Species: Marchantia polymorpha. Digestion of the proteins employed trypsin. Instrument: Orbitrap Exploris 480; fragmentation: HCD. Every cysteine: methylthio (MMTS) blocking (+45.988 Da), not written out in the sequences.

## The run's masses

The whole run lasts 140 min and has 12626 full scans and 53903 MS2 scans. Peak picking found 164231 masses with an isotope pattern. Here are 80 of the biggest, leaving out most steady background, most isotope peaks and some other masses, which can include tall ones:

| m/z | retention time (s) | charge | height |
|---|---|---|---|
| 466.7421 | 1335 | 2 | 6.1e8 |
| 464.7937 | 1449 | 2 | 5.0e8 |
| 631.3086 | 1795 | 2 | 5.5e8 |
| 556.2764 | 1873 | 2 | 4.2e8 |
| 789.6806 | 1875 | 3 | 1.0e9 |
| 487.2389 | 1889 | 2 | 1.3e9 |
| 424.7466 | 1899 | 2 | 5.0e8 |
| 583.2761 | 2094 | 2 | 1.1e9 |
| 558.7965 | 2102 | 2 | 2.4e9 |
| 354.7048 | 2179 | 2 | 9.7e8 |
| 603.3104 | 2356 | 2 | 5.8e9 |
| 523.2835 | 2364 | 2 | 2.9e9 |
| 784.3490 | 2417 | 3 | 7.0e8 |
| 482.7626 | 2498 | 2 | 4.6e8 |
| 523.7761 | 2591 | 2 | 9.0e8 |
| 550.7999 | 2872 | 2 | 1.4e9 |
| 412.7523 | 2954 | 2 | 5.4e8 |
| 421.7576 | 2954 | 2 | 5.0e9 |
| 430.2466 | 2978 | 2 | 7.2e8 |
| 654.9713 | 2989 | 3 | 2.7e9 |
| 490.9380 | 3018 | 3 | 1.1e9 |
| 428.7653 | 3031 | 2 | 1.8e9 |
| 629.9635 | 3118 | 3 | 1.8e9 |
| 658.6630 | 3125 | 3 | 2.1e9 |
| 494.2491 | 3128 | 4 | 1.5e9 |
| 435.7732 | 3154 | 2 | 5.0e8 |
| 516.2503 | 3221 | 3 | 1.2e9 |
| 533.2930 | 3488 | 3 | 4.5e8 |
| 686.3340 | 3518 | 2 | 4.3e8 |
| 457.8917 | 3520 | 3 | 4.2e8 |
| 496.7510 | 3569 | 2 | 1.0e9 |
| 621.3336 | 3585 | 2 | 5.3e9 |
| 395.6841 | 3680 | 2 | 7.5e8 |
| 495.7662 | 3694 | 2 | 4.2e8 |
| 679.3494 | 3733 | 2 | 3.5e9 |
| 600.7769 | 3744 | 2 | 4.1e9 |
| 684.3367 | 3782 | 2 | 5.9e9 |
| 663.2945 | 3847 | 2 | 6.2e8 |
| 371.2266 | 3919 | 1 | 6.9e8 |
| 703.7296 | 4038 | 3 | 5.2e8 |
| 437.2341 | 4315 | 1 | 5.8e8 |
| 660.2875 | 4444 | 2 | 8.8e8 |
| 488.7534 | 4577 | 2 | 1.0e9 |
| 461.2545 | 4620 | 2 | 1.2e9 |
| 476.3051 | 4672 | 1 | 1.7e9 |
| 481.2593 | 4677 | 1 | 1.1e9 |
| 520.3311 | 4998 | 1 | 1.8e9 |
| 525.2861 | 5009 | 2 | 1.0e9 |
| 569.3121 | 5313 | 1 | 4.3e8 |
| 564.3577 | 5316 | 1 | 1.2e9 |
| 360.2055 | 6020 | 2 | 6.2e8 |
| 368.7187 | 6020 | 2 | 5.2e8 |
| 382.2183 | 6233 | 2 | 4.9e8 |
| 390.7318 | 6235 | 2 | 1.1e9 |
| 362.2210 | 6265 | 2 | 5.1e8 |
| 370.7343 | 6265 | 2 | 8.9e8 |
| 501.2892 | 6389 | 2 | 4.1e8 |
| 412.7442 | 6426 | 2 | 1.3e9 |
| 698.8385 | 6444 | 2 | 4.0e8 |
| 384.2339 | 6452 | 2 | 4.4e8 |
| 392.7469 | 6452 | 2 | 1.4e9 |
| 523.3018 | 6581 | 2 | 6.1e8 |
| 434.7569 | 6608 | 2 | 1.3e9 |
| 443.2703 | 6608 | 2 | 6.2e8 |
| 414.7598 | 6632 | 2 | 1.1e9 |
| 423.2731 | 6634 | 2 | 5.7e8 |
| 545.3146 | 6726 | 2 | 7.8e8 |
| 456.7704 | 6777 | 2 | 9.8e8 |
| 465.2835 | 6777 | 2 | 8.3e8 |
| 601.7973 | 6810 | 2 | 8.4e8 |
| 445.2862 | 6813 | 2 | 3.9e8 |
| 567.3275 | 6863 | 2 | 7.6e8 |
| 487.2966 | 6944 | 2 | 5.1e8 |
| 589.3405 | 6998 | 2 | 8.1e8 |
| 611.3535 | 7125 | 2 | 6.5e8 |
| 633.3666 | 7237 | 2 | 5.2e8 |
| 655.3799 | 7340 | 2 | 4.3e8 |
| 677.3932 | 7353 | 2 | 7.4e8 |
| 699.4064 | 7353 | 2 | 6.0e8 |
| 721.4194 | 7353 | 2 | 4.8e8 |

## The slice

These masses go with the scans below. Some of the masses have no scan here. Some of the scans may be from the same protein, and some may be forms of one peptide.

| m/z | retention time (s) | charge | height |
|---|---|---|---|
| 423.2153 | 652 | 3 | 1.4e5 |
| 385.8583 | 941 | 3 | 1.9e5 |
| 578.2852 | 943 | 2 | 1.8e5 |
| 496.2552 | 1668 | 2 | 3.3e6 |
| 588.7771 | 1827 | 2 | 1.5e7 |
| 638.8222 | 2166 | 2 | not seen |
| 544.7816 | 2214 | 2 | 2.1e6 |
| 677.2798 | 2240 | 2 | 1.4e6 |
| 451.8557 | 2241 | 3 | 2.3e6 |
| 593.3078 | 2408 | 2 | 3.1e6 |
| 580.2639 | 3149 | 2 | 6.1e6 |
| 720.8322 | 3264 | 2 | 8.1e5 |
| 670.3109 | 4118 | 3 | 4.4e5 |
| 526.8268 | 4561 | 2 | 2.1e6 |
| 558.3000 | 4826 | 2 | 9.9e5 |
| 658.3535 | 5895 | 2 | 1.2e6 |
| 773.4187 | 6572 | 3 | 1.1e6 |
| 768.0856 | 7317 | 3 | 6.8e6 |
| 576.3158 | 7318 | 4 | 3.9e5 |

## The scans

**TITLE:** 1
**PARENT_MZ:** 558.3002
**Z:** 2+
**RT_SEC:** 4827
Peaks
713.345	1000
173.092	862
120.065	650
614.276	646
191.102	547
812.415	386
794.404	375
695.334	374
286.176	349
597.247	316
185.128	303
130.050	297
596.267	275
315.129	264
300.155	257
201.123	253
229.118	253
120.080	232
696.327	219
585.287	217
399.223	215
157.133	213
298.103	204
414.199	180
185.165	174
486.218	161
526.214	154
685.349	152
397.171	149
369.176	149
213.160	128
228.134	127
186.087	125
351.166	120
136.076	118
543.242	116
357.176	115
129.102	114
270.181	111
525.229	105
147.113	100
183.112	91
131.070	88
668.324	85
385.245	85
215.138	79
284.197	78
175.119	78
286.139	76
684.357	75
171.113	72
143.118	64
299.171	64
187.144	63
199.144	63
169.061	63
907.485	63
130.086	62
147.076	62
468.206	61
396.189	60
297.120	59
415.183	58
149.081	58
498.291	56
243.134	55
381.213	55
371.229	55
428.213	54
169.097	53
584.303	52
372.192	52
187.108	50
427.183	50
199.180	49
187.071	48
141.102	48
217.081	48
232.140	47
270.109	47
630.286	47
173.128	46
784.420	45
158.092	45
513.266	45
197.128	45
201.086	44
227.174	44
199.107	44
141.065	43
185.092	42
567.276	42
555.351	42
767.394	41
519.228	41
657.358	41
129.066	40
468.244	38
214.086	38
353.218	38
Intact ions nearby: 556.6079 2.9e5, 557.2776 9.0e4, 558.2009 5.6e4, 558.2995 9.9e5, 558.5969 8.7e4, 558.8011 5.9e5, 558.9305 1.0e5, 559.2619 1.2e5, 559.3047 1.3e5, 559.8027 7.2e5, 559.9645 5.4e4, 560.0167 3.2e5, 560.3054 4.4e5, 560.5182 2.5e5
Putative IDs:
1) QGEVEAVVIAT: confident
Peak annotations: y1 = 120.065; int AV-CO = 143.118; int IA-CO = 157.133; a2 = 158.092; b2-NH3 = 169.061; int AV = 171.113; y2-H2O = 173.092; int IA = 185.128; int VI-CO = 185.165; b2 = 186.087; int GE = 187.071; y2 = 191.102; int VV = 199.144; int EA = 201.086; int EV-CO = 201.123; int VI = 213.160; int EV = 229.118; int AVV = 270.181; int VIA = 284.197; int GEV = 286.139; y3-H2O = 286.176; b3-H2O = 297.120; b3-NH3 = 298.103; int VEA = 300.155; b3 = 315.129; y4-H2O = 385.245; b4-H2O = 396.189; b4-NH3 = 397.171; int VEAV = 399.223; b4 = 414.199; int GEVE = 415.183; b5-H2O = 525.229; b5-NH3 = 526.214; b5 = 543.242; y6-H2O = 555.351; b6-H2O = 596.267; b6-NH3 = 597.247; b6 = 614.276; a7 = 685.349; b7-H2O = 695.334; b7 = 713.345; a8 = 784.420; b8-H2O = 794.404; b8 = 812.415; b9-H2O = 907.485

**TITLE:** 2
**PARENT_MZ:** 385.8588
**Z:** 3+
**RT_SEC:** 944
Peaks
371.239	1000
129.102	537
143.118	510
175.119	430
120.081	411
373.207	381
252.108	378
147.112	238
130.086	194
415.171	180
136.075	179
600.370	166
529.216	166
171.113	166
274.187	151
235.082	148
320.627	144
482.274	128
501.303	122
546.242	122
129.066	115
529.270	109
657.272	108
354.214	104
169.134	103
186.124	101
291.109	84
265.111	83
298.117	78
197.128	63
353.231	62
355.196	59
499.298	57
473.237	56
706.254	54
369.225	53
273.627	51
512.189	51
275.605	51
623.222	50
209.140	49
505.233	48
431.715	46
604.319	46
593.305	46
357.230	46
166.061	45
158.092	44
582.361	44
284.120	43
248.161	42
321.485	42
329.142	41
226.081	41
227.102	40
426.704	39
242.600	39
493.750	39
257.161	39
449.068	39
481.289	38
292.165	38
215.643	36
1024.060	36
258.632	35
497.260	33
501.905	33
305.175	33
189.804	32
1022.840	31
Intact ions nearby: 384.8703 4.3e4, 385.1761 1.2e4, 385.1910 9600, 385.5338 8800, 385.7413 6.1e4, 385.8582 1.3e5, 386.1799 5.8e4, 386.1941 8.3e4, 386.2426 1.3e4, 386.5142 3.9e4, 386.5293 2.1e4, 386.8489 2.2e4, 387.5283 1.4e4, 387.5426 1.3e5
Putative IDs:
1) NHYNQQPVR: confident
Peak annotations: immonium Y = 136.075; y1-NH3 = 158.092; int PV-CO = 169.134; y1 = 175.119; y3 2+ = 186.124; int PV = 197.128; b2-NH3 = 235.082; b2 = 252.108; y2-NH3 = 257.161; b4 2+ = 265.111; y2 = 274.187; b5-NH3 2+ = 320.627; b5 2+ = 329.142; y3-H2O = 353.231; y3-NH3 = 354.214; y3 = 371.239; b3 = 415.171; y4-H2O = 481.289; y4-NH3 = 482.274; y4 = 499.298; b4-NH3 = 512.189; b4 = 529.216; b5 = 657.272

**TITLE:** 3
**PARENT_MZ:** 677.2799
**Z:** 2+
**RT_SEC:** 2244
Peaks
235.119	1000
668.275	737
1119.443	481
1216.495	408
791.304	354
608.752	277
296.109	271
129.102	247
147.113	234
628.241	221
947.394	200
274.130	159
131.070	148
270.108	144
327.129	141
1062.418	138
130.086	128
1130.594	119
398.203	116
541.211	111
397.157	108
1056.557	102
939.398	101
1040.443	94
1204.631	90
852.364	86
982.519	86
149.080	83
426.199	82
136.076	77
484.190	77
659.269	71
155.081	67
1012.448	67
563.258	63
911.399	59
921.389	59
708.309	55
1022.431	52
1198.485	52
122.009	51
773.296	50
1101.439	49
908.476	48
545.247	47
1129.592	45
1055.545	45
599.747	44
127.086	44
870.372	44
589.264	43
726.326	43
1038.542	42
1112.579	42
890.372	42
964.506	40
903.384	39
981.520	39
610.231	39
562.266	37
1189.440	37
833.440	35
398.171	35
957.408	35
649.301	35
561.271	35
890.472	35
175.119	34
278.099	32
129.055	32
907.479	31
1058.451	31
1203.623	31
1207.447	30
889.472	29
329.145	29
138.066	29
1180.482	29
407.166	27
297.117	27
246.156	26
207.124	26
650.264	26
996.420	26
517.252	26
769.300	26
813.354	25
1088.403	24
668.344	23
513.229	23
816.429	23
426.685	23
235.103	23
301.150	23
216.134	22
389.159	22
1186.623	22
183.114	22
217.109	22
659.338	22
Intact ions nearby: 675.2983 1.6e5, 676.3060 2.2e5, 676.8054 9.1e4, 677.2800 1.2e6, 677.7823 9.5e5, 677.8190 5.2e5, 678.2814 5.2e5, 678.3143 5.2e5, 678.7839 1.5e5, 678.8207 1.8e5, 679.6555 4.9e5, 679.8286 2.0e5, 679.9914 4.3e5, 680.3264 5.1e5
Putative IDs:
1) HPGDGVYSGSTCK: confident
Peak annotations: int PG-CO = 127.086; y1-H2O = 129.102; y1-NH3 = 130.086; immonium Y = 136.076; y1 = 147.113; int PG = 155.081; a2 = 207.124; b2-H2O = 217.109; b2 = 235.119; int PGD = 270.108; b3-H2O = 274.130; y2-H2O = 278.099; y2 = 296.109; int PGDG = 327.129; int GDGV = 329.145; b4-H2O = 389.159; y3 = 397.157; b8-H2O 2+ = 398.171; b4 = 407.166; int PGDGV = 426.199; b9-H2O 2+ = 426.685; y4 = 484.190; y5 = 541.211; b6-H2O = 545.247; b6 = 563.258; int PGDGVY = 589.264; y12-H2O 2+ = 599.747; y12 2+ = 608.752; y6-H2O = 610.231; y6 = 628.241; p-H2O 2+ = 668.275; b7-H2O = 708.309; b7 = 726.326; y7-H2O = 773.296; y7 = 791.304; b8 = 813.354; b9-H2O = 852.364; b9 = 870.372; y8 = 890.372; b10-H2O = 939.398; y9 = 947.394; b10 = 957.408; b11-H2O = 1040.443; b11 = 1058.451; y10 = 1062.418; y11-H2O = 1101.439; y11 = 1119.443; b12-H2O = 1189.440; y12-H2O = 1198.485; b12 = 1207.447; y12 = 1216.495

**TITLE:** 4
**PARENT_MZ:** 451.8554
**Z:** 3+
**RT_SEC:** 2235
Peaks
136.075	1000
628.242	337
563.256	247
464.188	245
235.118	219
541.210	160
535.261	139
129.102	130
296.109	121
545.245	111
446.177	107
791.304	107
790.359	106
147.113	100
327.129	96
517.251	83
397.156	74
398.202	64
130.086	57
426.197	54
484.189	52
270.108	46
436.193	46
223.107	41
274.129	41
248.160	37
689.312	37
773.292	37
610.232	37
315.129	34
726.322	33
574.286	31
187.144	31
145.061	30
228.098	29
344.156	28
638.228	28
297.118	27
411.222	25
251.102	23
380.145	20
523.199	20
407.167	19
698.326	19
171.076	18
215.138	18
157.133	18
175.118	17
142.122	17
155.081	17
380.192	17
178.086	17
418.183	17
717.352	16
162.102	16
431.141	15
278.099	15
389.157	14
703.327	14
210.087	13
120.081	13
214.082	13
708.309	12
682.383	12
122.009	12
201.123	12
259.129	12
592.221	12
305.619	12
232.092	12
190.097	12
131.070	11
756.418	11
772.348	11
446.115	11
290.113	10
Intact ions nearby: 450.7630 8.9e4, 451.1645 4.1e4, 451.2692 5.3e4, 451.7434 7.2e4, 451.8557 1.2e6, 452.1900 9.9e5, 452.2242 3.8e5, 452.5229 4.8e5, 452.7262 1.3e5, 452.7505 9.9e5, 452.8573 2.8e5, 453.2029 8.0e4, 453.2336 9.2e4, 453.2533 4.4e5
Same neutral mass as scan 3, in a different charge state and at about the same time. The peaks in common include that scan's b7, y1, y2, y3, y4, y5, y6 and y7.
Putative IDs:
1) HPGDGVYSGSTCK: confident
Peak annotations: y1-H2O = 129.102; y1-NH3 = 130.086; immonium Y = 136.075; int SG = 145.061; y1 = 147.113; int PG = 155.081; int SGS-H2O = 214.082; int YS-CO = 223.107; int SGS = 232.092; b2 = 235.118; int YS = 251.102; int PGD = 270.108; b3-H2O = 274.129; y2-H2O = 278.099; y2 = 296.109; y6-H2O 2+ = 305.619; int PGDG = 327.129; b4-H2O = 389.157; y3 = 397.156; b4 = 407.167; int PGDGV = 426.197; a5 = 436.193; p-NH3 3+ = 446.177; b5 = 464.188; y4 = 484.189; y5-H2O = 523.199; a6 = 535.261; y5 = 541.210; b6-H2O = 545.245; b6 = 563.256; y6-H2O = 610.232; y6 = 628.242; a7 = 698.326; b7-H2O = 708.309; b7 = 726.322; y7-H2O = 773.292; y7 = 791.304

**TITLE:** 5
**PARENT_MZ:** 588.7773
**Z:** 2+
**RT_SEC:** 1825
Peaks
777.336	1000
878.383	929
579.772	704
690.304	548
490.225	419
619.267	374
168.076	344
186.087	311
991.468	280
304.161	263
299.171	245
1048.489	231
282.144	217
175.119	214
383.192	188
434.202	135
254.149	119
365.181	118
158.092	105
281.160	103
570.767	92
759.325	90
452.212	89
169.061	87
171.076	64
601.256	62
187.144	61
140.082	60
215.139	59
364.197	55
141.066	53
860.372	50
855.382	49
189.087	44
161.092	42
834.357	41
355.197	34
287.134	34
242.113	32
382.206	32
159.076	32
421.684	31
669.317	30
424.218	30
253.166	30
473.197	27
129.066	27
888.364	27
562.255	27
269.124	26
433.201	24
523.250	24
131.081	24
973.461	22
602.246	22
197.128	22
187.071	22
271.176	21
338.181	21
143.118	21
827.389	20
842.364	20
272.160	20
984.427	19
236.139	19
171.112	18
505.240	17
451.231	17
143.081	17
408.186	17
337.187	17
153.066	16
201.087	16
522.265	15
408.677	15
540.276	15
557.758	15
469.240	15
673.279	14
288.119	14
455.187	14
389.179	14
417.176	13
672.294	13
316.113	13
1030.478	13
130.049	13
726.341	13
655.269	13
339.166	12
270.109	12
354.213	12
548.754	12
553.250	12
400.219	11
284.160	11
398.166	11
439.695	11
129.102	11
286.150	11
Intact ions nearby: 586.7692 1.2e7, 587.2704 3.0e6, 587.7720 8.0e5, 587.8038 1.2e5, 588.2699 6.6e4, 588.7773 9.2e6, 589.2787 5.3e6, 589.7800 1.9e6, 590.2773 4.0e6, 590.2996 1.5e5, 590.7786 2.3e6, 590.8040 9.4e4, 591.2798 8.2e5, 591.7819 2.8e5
Putative IDs:
1) QGLTSAEGEER: confident
Peak annotations: int SA-CO = 131.081; int SA-H2O = 141.066; int GL-CO = 143.118; a2 = 158.092; int SA = 159.076; int TS-CO = 161.092; b2-H2O = 168.076; b2-NH3 = 169.061; int TS-H2O = 171.076; int GL = 171.112; y1 = 175.119; b2 = 186.087; int EG = 187.071; int LT-CO = 187.144; int TS = 189.087; int LT-H2O = 197.128; int AE = 201.087; int LT = 215.139; int GLT-H2O = 254.149; int SAE-H2O = 270.109; a3 = 271.176; int GLT = 272.160; b3-H2O = 281.160; b3-NH3 = 282.144; y2-H2O = 286.150; y2-NH3 = 287.134; int SAE = 288.119; b3 = 299.171; y2 = 304.161; int EGE = 316.113; b4-H2O = 382.206; b4-NH3 = 383.192; b4 = 400.219; y3 = 433.201; y8 2+ = 439.695; b5-H2O = 469.240; y4-NH3 = 473.197; y4 = 490.225; b6-H2O = 540.276; p-H2O 2+ = 579.772; y5-H2O = 601.256; y5-NH3 = 602.246; y5 = 619.267; b7-H2O = 669.317; y6-H2O = 672.294; y6-NH3 = 673.279; y6 = 690.304; b8-H2O = 726.341; y7-H2O = 759.325; y7 = 777.336; b9-H2O = 855.382; y8-H2O = 860.372; y8 = 878.383; y9-H2O = 973.461; b10-H2O = 984.427; y9 = 991.468; y10-H2O = 1030.478; y10 = 1048.489

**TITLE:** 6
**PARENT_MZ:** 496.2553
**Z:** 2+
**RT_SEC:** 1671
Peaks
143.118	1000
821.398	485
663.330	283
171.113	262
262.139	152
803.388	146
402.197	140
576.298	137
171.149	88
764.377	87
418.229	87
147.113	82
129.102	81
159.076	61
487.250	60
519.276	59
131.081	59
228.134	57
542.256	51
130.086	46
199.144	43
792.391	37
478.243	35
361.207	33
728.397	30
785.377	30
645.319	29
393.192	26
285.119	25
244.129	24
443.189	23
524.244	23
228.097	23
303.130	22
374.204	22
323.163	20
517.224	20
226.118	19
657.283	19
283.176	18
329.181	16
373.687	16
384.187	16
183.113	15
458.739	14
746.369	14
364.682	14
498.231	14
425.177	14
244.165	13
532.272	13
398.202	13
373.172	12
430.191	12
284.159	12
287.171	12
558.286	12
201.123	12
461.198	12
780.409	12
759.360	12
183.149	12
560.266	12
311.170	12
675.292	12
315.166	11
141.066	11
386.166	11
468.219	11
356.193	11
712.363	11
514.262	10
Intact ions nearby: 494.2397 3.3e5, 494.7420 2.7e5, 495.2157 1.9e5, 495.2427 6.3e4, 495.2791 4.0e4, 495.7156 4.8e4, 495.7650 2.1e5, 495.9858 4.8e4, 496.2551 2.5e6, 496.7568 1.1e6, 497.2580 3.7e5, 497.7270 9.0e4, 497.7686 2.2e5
Putative IDs:
1) GLGTSGTGVDK: confident
Peak annotations: y1-H2O = 129.102; y1-NH3 = 130.086; int GT-CO = 131.081; int GT-H2O = 141.066; a2 = 143.118; y1 = 147.113; int GT = 159.076; b2 = 171.113; b3 = 228.134; y2-H2O = 244.129; y2 = 262.139; int GTSG = 303.130; b4-H2O = 311.170; int GTGV = 315.166; y7-H2O 2+ = 323.163; b4 = 329.181; y3 = 361.207; int TGVD = 373.172; y8-H2O 2+ = 373.687; b5-H2O = 398.202; y9-H2O 2+ = 402.197; y4 = 418.229; y10-H2O 2+ = 458.739; p-H2O 2+ = 487.250; y5 = 519.276; y6-H2O = 558.286; y6 = 576.298; y7-H2O = 645.319; y7 = 663.330; b9-H2O = 712.363; y8-H2O = 746.369; y8 = 764.377; y9-H2O = 803.388; y9 = 821.398

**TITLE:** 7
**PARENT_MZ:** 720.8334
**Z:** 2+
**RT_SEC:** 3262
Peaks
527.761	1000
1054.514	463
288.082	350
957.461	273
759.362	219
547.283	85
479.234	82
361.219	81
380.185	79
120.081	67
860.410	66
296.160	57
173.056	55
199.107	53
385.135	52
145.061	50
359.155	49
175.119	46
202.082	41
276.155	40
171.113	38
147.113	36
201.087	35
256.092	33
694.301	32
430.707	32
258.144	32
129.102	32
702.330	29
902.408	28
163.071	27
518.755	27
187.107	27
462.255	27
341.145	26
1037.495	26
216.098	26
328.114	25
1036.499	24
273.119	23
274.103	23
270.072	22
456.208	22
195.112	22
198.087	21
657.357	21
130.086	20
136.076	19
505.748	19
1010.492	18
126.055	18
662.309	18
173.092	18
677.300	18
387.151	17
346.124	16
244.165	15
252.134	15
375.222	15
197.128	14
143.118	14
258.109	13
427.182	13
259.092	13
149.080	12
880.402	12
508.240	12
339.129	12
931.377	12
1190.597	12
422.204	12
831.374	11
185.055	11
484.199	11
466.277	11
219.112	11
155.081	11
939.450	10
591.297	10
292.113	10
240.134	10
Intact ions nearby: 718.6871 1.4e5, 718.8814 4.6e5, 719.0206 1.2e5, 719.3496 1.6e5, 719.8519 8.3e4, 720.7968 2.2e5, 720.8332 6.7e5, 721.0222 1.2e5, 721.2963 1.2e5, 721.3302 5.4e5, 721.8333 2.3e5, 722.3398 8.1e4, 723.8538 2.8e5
Putative IDs:
1) DGDVPPTPDADSVR: confident
Peak annotations: a2 = 145.061; int PT-CO = 171.113; b2 = 173.056; y1 = 175.119; int SV = 187.107; int PP = 195.112; int VP = 197.128; int PT = 199.107; int ADS-H2O = 256.092; b3-H2O = 270.072; int ADS = 274.103; b3 = 288.082; int PPT = 296.160; a4 = 359.155; y3 = 361.219; y7 2+ = 380.185; b4 = 387.151; y8 2+ = 430.707; a5 = 456.208; y9 2+ = 479.234; b5 = 484.199; int PPTPD = 508.240; y10-H2O 2+ = 518.755; y10 2+ = 527.761; y5 = 547.283; y6 = 662.309; y7 = 759.362; y8 = 860.410; y9-H2O = 939.450; y9 = 957.461; y10-H2O = 1036.499; y10-NH3 = 1037.495; y10 = 1054.514

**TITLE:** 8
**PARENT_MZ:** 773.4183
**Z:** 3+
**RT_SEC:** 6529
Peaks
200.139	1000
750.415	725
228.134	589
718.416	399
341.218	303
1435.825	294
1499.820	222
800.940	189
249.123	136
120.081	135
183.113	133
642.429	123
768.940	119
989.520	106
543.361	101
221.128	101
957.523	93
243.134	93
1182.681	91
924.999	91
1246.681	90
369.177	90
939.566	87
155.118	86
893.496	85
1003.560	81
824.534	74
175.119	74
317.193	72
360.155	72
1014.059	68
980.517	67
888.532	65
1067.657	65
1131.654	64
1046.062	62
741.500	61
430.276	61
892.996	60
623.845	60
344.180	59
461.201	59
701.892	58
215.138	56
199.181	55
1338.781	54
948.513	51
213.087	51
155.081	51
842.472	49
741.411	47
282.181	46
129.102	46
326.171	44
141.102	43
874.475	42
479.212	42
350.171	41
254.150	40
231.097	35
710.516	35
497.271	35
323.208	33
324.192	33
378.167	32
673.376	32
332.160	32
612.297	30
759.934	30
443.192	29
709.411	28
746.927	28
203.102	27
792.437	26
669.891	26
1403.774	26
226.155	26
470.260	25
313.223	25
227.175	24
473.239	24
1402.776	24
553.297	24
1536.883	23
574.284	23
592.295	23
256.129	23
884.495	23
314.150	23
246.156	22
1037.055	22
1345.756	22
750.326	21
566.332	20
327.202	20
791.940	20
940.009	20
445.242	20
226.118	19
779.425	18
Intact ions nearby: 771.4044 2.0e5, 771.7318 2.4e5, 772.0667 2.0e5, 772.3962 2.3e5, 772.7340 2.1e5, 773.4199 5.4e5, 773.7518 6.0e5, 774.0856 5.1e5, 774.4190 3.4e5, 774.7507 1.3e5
Putative IDs:
1) NLIETFTPGVDKDM(ox)VVLLAAR: confident
Peak annotations: immonium F = 120.081; int PG = 155.081; y1 = 175.119; int LI-CO = 199.181; a2 = 200.139; int ET-CO = 203.102; int ET-H2O = 213.087; int IE-CO = 215.138; int TF-CO = 221.128; int LI = 227.175; b2 = 228.134; int ET = 231.097; int IE = 243.134; y2 = 246.156; int TF = 249.123; int PGV = 254.150; int TPG = 256.129; a3 = 313.223; y3 = 317.193; b3-H2O = 323.208; b3-NH3 = 324.192; int IET-H2O = 326.171; int TFT-H2O = 332.160; b3 = 341.218; int IET = 344.180; int TFT = 350.171; int ETF-H2O = 360.155; int PGVD = 369.177; int ETF = 378.167; y4 = 430.276; b4 = 470.260; int ETFT = 479.212; int PGVDK = 497.271; y5 = 543.361; b5-H2O = 553.297; y10 2+ = 566.332; int PGVDKD = 612.297; y11 2+ = 623.845; y6 = 642.429; y13-CH4SO 2+ = 669.891; y12 2+ = 673.376; y13 2+ = 701.892; y14-CH4SO 2+ = 718.416; y14-H2O 2+ = 741.411; y7 = 741.500; y14 2+ = 750.415; y15-CH4SO 2+ = 768.940; y15-H2O 2+ = 791.940; y15-H2O 2+ iso1 = 792.437; y15 2+ = 800.940; y8-CH4SO = 824.534; y16-CH4SO 2+ = 842.472; y16 2+ = 874.475; y8 = 888.532; y17-CH4SO 2+ = 892.996; y17-CH4SO 2+ iso1 = 893.496; y17 2+ = 924.999; y9-CH4SO = 939.566; y18-CH4SO 2+ = 957.523; y18-H2O 2+ = 980.517; y18 2+ = 989.520; y9 = 1003.560; y19-CH4SO 2+ = 1014.059; b19 2+ = 1037.055; y19 2+ = 1046.062; y10-CH4SO = 1067.657; y10 = 1131.654; y11-CH4SO = 1182.681; y11 = 1246.681; y13-CH4SO = 1338.781; y12 = 1345.756; y13 = 1402.776; y13 iso1 = 1403.774; y14-CH4SO = 1435.825; y14 = 1499.820; y15-CH4SO = 1536.883

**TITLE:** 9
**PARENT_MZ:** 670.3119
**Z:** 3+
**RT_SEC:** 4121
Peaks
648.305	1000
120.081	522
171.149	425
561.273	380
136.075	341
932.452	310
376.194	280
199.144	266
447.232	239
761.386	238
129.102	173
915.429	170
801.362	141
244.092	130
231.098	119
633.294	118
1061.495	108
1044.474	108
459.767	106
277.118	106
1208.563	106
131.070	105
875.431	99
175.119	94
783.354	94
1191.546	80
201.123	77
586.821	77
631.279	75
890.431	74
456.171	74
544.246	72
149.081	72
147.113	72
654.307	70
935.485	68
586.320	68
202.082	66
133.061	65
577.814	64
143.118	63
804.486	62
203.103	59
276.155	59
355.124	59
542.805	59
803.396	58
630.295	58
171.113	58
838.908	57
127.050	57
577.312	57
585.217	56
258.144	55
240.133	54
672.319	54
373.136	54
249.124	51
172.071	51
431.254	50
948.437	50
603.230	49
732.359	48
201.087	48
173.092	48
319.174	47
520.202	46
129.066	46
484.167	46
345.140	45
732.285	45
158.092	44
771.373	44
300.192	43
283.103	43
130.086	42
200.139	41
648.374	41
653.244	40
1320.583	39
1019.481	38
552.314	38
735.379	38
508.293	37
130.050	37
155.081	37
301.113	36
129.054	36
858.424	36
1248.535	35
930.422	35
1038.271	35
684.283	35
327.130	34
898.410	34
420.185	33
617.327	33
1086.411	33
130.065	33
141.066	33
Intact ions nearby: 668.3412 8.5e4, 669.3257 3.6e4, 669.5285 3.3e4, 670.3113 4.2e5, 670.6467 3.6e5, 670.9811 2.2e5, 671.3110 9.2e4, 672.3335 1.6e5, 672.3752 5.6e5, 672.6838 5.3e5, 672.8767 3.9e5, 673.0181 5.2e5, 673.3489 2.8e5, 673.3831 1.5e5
Putative IDs:
1) VVTEN(deam)GAEFEGNLSNAGGSR: probable
Peak annotations: immonium F = 120.081; int GA = 129.066; y1-NH3 = 158.092; a2 = 171.149; int GN = 172.071; int AE-CO = 173.092; y1 = 175.119; b2 = 199.144; int AE = 201.087; int VT = 201.123; int SN = 202.082; int TE-CO = 203.103; int TE = 231.098; int N(deam)GA = 244.092; int EF-CO = 249.124; int EF = 277.118; int EGN-H2O = 283.103; b3 = 300.192; int EGN = 301.113; y3 = 319.174; int EN(deam)GA = 373.136; y4 = 376.194; y5 = 447.232; y6-NH3 = 544.246; y6 = 561.273; y7-H2O = 630.295; y7-NH3 = 631.279; y7 = 648.305; b7-H2O = 654.307; b7 = 672.319; y8 = 761.386; b8-H2O = 783.354; b8 = 801.362; y9 = 875.431; y10-NH3 = 915.429; b9-H2O = 930.422; y10 = 932.452; b9 = 948.437; y11-NH3 = 1044.474; y11 = 1061.495; y12-NH3 = 1191.546; y12 = 1208.563; b12 = 1248.535; y13-NH3 = 1320.583

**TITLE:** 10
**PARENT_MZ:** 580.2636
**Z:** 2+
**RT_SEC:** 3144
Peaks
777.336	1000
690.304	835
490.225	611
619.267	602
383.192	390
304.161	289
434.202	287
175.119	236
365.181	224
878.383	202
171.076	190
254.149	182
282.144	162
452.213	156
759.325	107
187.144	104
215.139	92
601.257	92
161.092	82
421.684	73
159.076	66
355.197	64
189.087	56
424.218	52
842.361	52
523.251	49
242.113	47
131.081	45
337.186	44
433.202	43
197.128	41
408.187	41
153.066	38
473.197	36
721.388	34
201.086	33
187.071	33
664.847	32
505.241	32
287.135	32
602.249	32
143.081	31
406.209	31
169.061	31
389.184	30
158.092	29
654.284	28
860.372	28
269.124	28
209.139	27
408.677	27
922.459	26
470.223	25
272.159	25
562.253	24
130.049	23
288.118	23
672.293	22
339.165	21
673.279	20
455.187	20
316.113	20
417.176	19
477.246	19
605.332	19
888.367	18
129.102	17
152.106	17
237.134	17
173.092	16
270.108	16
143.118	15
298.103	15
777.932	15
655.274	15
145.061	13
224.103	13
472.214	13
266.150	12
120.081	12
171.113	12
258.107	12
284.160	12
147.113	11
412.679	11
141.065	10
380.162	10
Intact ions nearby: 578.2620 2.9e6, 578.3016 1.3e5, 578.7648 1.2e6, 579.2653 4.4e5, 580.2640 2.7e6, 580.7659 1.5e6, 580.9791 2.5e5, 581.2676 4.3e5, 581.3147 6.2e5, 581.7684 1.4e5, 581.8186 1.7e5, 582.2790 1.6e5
Against scan 5, the neutral mass is about 17.03 Da lighter. The peaks in common include scan 5's y1, y2, y3, y4, y5, y6, y7 and y8. Moved by the same mass: that scan's b2 to 169.061, b3 to 282.144, b4 to 383.192.
Putative IDs:
1) (pyro)-QGLTSAEGEER: confident
Peak annotations: int SA-CO = 131.081; a2 = 141.065; int GL-CO = 143.118; y1-NH3 = 158.092; int SA = 159.076; int TS-CO = 161.092; b2 = 169.061; int TS-H2O = 171.076; int GL = 171.113; int AE-CO = 173.092; y1 = 175.119; int EG = 187.071; int LT-CO = 187.144; int TS = 189.087; int LT-H2O = 197.128; int AE = 201.086; int LT = 215.139; a3 = 254.149; int AEG = 258.107; int SAE-H2O = 270.108; int GLT = 272.159; b3 = 282.144; y2-NH3 = 287.135; int SAE = 288.118; int EGE-H2O = 298.103; y2 = 304.161; int EGE = 316.113; a4 = 355.197; b4-H2O = 365.181; y7-H2O 2+ = 380.162; b4 = 383.192; y3 = 433.202; b5-H2O = 452.213; b5 = 470.223; y4-H2O = 472.214; y4-NH3 = 473.197; y4 = 490.225; b6-H2O = 523.251; y5-H2O = 601.257; y5 = 619.267; y6-H2O = 672.293; y6-NH3 = 673.279; y6 = 690.304; y7-H2O = 759.325; y7 = 777.336; y8-H2O = 860.372; y8 = 878.383

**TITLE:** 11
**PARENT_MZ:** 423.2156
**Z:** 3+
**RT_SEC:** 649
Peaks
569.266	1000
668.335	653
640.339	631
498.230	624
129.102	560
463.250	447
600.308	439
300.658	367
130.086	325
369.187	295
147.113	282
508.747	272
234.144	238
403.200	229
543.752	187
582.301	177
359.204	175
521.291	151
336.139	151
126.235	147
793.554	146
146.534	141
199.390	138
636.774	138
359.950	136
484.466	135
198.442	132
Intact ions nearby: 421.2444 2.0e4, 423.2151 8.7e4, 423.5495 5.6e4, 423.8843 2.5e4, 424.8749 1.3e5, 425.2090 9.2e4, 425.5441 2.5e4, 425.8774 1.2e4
Putative IDs:
1) RPDEAVHTQSK: confident
Peak annotations: y1-H2O = 129.102; y1-NH3 = 130.086; y1 = 147.113; y2 = 234.144; y5 2+ = 300.658; b3 = 369.187; b7 2+ = 403.200; y4 = 463.250; b4 = 498.230; b9-H2O 2+ = 508.747; b5 = 569.266; y5-H2O = 582.301; y5 = 600.308; a6 = 640.339; b6 = 668.335

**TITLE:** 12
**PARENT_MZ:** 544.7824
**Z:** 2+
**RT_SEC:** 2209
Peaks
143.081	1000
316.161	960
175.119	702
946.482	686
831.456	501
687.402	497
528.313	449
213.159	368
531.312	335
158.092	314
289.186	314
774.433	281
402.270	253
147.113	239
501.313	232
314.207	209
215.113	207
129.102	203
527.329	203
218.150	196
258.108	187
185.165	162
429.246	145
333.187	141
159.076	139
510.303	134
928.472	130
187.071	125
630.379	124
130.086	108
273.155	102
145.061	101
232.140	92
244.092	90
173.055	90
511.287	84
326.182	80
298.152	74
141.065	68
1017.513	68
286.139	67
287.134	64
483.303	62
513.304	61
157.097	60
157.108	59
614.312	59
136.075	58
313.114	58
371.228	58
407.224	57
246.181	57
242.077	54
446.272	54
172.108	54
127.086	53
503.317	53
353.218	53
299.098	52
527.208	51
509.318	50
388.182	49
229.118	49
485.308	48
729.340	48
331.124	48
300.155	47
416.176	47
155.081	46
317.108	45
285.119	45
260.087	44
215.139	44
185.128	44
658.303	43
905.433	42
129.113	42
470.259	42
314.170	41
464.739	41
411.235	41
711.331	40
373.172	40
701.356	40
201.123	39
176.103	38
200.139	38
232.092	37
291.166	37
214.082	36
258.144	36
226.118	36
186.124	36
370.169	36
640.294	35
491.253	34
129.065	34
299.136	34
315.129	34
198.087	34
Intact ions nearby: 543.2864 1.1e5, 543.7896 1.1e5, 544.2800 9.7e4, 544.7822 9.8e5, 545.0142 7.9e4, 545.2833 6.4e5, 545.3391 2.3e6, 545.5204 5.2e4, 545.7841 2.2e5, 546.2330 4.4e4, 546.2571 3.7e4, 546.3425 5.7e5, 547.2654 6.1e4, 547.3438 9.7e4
Putative IDs:
1) AADGSGVELAAK: confident
Peak annotations: y1-H2O = 129.102; y1-NH3 = 130.086; b2 = 143.081; y1 = 147.113; y2-H2O = 200.139; y2-NH3 = 201.123; y2 = 218.150; int DGS-H2O = 242.077; int ADG = 244.092; b3 = 258.108; int DGS = 260.087; int GVE = 286.139; a4 = 287.134; y3 = 289.186; int ELA = 314.170; b4 = 315.129; int DGSG = 317.108; int ADGS = 331.124; int SGVE = 373.172; y4 = 402.270; y9-H2O 2+ = 407.224; y10-H2O 2+ = 464.739; y5-H2O = 513.304; y5 = 531.312; y6 = 630.379; y7 = 687.402; y8 = 774.433; y9 = 831.456; y10-H2O = 928.472; y10 = 946.482; y11 = 1017.513

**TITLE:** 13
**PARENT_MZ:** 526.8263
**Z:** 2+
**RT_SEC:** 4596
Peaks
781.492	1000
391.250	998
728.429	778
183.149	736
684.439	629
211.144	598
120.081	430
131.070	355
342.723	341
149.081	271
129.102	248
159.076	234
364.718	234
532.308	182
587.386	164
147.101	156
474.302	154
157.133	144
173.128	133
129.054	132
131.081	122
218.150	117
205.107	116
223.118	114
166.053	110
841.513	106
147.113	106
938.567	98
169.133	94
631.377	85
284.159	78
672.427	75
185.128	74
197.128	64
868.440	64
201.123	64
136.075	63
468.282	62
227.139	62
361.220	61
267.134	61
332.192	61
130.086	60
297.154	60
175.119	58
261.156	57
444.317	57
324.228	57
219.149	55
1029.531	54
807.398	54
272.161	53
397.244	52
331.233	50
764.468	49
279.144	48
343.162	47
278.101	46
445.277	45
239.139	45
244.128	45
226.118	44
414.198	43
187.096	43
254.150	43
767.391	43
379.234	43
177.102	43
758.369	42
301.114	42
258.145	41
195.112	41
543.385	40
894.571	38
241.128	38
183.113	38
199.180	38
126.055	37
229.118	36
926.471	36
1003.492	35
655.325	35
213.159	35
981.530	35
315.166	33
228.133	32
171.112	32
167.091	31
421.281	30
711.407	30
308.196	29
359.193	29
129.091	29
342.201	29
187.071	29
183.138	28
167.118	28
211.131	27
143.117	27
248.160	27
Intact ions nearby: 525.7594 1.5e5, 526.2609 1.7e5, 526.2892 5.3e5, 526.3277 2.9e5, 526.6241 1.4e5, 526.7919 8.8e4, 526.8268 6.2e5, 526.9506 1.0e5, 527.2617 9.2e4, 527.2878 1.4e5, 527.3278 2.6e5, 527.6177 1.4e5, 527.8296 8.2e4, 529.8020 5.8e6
Putative IDs:
1) SALPPLIVSR: confident
Peak annotations: a2 = 131.081; b2 = 159.076; y1 = 175.119; b3-H2O = 254.150; b3 = 272.161; int LPP = 308.196; int PLI = 324.228; y6 2+ = 342.723; y3 = 361.220; int ALPP = 379.234; y7 2+ = 391.250; int LPPL = 421.281; y4 = 474.302; y5 = 587.386; y6 = 684.439; y7-NH3 = 764.468; y7 = 781.492; y8 = 894.571

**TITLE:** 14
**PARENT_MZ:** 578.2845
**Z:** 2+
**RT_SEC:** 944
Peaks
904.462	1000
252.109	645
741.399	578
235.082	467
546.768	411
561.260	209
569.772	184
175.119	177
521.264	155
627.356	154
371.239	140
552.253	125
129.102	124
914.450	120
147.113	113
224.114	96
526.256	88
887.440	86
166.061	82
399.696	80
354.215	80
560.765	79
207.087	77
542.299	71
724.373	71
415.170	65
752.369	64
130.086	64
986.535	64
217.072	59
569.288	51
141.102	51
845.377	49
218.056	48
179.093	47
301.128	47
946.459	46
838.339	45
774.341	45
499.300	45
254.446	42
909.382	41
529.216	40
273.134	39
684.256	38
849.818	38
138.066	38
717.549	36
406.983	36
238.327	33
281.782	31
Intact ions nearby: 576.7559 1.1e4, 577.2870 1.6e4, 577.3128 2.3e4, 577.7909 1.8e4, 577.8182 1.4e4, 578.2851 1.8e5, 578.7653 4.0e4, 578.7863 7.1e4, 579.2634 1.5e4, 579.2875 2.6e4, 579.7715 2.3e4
The same neutral mass as scan 2, in a different charge state and at about the same time. Recurring here: that scan's b2, b3, b4, y1, y3 and y4.
Putative IDs:
1) NHYNQQPVR: confident
Peak annotations: y1 = 175.119; a2 = 224.114; b2-NH3 = 235.082; b2 = 252.109; int HY-CO = 273.134; int HY = 301.128; y3-NH3 = 354.215; y3 = 371.239; b3 = 415.170; y4 = 499.300; y8 2+ = 521.264; b4 = 529.216; p-NH3 2+ = 569.772; y5 = 627.356; y6-NH3 = 724.373; y6 = 741.399; y7-NH3 = 887.440; y7 = 904.462

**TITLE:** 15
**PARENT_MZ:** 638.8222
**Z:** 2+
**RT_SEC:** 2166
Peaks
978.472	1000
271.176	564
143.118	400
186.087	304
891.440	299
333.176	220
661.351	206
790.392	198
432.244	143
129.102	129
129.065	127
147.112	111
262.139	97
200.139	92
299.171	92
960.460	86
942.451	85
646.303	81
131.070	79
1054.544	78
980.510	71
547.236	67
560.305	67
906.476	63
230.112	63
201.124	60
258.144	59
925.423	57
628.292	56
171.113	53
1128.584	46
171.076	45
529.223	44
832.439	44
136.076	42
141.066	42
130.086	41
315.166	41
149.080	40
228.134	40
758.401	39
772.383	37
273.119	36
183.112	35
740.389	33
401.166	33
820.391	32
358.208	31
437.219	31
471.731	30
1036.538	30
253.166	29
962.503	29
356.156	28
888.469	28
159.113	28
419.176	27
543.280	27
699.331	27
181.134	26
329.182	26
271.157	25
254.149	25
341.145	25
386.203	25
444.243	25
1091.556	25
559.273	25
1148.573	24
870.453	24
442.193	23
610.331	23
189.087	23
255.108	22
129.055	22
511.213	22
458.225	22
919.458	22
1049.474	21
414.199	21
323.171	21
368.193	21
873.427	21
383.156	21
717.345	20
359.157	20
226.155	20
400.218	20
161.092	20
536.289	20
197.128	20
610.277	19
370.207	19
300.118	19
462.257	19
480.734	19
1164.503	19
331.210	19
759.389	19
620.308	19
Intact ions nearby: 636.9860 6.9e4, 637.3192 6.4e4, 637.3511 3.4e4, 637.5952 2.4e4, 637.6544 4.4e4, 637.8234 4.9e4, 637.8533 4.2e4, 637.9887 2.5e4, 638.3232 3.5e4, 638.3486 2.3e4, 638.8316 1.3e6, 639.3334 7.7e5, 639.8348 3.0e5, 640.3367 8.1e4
Putative IDs:
1) AGGISTETQVADK: confident
Peak annotations: b2 = 129.065; y1-H2O = 129.102; y1-NH3 = 130.086; int GI-CO = 143.118; y1 = 147.112; int ST-CO = 161.092; int ST-H2O = 171.076; int GI = 171.113; int IS-H2O = 183.112; b3 = 186.087; int ST = 189.087; int QV-CO = 200.139; int IS = 201.124; int QV = 228.134; int TQ = 230.112; int GIS = 258.144; y2 = 262.139; a4 = 271.176; b4 = 299.171; y3-H2O = 315.166; int TQV = 329.182; y3 = 333.176; int ETQ-H2O = 341.145; a5 = 358.208; int ETQ = 359.157; b5-H2O = 368.193; b5 = 386.203; int TQVA = 400.218; int QVAD = 414.199; int STET = 419.176; y4 = 432.244; y8-H2O 2+ = 437.219; int ETQV = 458.225; y9-H2O 2+ = 480.734; y5-NH3 = 543.280; y5 = 560.305; y6 = 661.351; b8-H2O = 699.331; b8 = 717.345; y7-H2O = 772.383; y7 = 790.392; y8-H2O = 873.427; y8 = 891.440; y9-H2O = 960.460; y9 = 978.472; y10 = 1091.556; y11 = 1148.573

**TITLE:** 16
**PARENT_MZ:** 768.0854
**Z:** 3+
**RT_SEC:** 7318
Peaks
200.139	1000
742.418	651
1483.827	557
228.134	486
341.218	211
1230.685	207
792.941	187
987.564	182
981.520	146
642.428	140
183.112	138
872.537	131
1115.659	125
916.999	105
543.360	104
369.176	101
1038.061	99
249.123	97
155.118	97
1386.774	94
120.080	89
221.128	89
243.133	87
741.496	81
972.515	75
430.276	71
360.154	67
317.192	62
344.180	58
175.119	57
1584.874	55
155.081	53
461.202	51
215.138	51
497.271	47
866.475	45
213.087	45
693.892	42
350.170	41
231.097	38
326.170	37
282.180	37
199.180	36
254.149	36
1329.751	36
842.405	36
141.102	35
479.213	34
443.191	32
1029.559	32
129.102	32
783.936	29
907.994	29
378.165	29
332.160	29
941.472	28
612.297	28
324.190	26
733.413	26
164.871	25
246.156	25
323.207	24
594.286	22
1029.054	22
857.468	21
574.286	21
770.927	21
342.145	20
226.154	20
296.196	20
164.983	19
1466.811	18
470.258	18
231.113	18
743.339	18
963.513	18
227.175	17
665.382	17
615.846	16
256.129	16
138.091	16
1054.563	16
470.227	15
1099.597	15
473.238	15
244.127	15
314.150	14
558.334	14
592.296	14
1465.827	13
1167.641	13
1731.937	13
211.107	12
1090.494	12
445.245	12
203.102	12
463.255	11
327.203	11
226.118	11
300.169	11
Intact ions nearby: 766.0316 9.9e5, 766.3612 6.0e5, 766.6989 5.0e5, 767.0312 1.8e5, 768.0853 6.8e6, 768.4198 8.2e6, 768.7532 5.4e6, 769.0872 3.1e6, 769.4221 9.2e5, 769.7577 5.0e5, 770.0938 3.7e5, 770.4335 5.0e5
Compared with scan 8, the neutral mass is about 16.00 Da lighter. Shared peaks include that scan's b4, y1, y2, y3, y4, y5, y6 and y7. Shifted by that mass, divided by the ion's charge: that scan's b19 2+ to 1029.054, y8 to 872.537, y9 to 987.564, y10 to 1115.659, y10 2+ to 558.334.
Putative IDs:
1) NLIETFTPGVDKDMVVLLAAR: confident
Peak annotations: immonium F = 120.080; int PG = 155.081; y1 = 175.119; int LI-CO = 199.180; a2 = 200.139; int ET-CO = 203.102; b2-NH3 = 211.107; int ET-H2O = 213.087; int IE-CO = 215.138; int TF-CO = 221.128; int LI = 227.175; b2 = 228.134; int ET = 231.097; int TF-H2O = 231.113; int IE = 243.133; int DK = 244.127; y2 = 246.156; int TF = 249.123; int PGV = 254.149; int TPG = 256.129; y3-NH3 = 300.169; y3 = 317.192; b3-H2O = 323.207; b3-NH3 = 324.190; int IET-H2O = 326.170; int TFT-H2O = 332.160; b3 = 341.218; int IET = 344.180; int TFT = 350.170; int ETF-H2O = 360.154; int PGVD = 369.176; int ETF = 378.165; y4 = 430.276; b4 = 470.258; int ETFT = 479.213; int PGVDK = 497.271; y5 = 543.360; y10 2+ = 558.334; int PGVDKD = 612.297; y11 2+ = 615.846; y6 = 642.428; y12 2+ = 665.382; y13 2+ = 693.892; y14-H2O 2+ = 733.413; y7 = 741.496; y14 2+ = 742.418; y15-H2O 2+ = 783.936; y15 2+ = 792.941; y16-H2O 2+ = 857.468; y16 2+ = 866.475; y8 = 872.537; y17-H2O 2+ = 907.994; y17 2+ = 916.999; y18-H2O 2+ = 972.515; y18 2+ = 981.520; y9 = 987.564; b19 2+ = 1029.054; b19 2+ iso1 = 1029.559; y19 2+ = 1038.061; b10-H2O = 1054.563; y10 = 1115.659; y11 = 1230.685; y12 = 1329.751; y13 = 1386.774; y14-H2O = 1465.827; y14-NH3 = 1466.811; y14 = 1483.827; y15 = 1584.874; y16 = 1731.937

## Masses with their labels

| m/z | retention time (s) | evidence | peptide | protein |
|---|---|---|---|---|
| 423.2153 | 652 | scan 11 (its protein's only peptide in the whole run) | RPDEAVHTQSK | ER membrane protein complex subunit 1 (A0A176VXH6) (rests on one peptide) |
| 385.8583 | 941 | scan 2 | NHYNQQPVR | Uncharacterized protein (A0A176WDG1) |
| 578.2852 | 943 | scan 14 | NHYNQQPVR | Uncharacterized protein (A0A176WDG1) |
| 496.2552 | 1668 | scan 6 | GLGTSGTGVDK | RING-CH-type domain-containing protein (A0A176VFM1) |
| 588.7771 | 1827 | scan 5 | QGLTSAEGEER | Plasma membrane ATPase (A0AAF6B5Q0) |
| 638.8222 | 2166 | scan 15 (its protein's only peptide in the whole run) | AGGISTETQVADK | 1-phosphatidylinositol 4-kinase (A0A176W8W1) (rests on one peptide) |
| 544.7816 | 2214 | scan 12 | AADGSGVELAAK | RING-CH-type domain-containing protein (A0A176VFM1) |
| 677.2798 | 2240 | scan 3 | HPGDGVYSGSTCK | Plasma membrane ATPase (A0AAF6B5Q0) |
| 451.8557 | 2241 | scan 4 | HPGDGVYSGSTCK | Plasma membrane ATPase (A0AAF6B5Q0) |
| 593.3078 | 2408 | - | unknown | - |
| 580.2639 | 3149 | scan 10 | (pyro)-QGLTSAEGEER | Plasma membrane ATPase (A0AAF6B5Q0) |
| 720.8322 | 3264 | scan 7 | DGDVPPTPDADSVR | Uncharacterized protein (A0A176WDG1) |
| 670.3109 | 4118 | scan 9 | VVTEN(deam)GAEFEGNLSNAGGSR | RING-CH-type domain-containing protein (A0A176VFM1) |
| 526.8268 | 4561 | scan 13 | SALPPLIVSR | Uncharacterized protein (A0A176WDG1) |
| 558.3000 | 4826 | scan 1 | QGEVEAVVIAT | Plasma membrane ATPase (A0AAF6B5Q0) |
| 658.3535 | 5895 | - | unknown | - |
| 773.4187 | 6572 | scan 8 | NLIETFTPGVDKDM(ox)VVLLAAR | Plasma membrane ATPase (A0AAF6B5Q0) |
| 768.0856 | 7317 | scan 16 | NLIETFTPGVDKDMVVLLAAR | Plasma membrane ATPase (A0AAF6B5Q0) |
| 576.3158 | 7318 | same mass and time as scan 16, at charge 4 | NLIETFTPGVDKDMVVLLAAR | Plasma membrane ATPase (A0AAF6B5Q0) |

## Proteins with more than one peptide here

- Scans 1, 3, 4, 5, 8, 10 and 16: 4 peptides of Plasma membrane ATPase (Mp_4g02970, A0AAF6B5Q0). These scans cover residues 37-47, 197-220 and 350-370 of its 954 residues.
- Scans 2, 7, 13 and 14: 3 peptides of Uncharacterized protein (AXG93_2508s1210, A0A176WDG1). These scans cover residues 191-200, 289-302 and 367-375 of its 375 residues.
- Scans 6, 9 and 12: 3 peptides of RING-CH-type domain-containing protein (AXG93_2958s1240, A0A176VFM1). These scans cover residues 72-83, 100-119 and 166-176 of its 341 residues.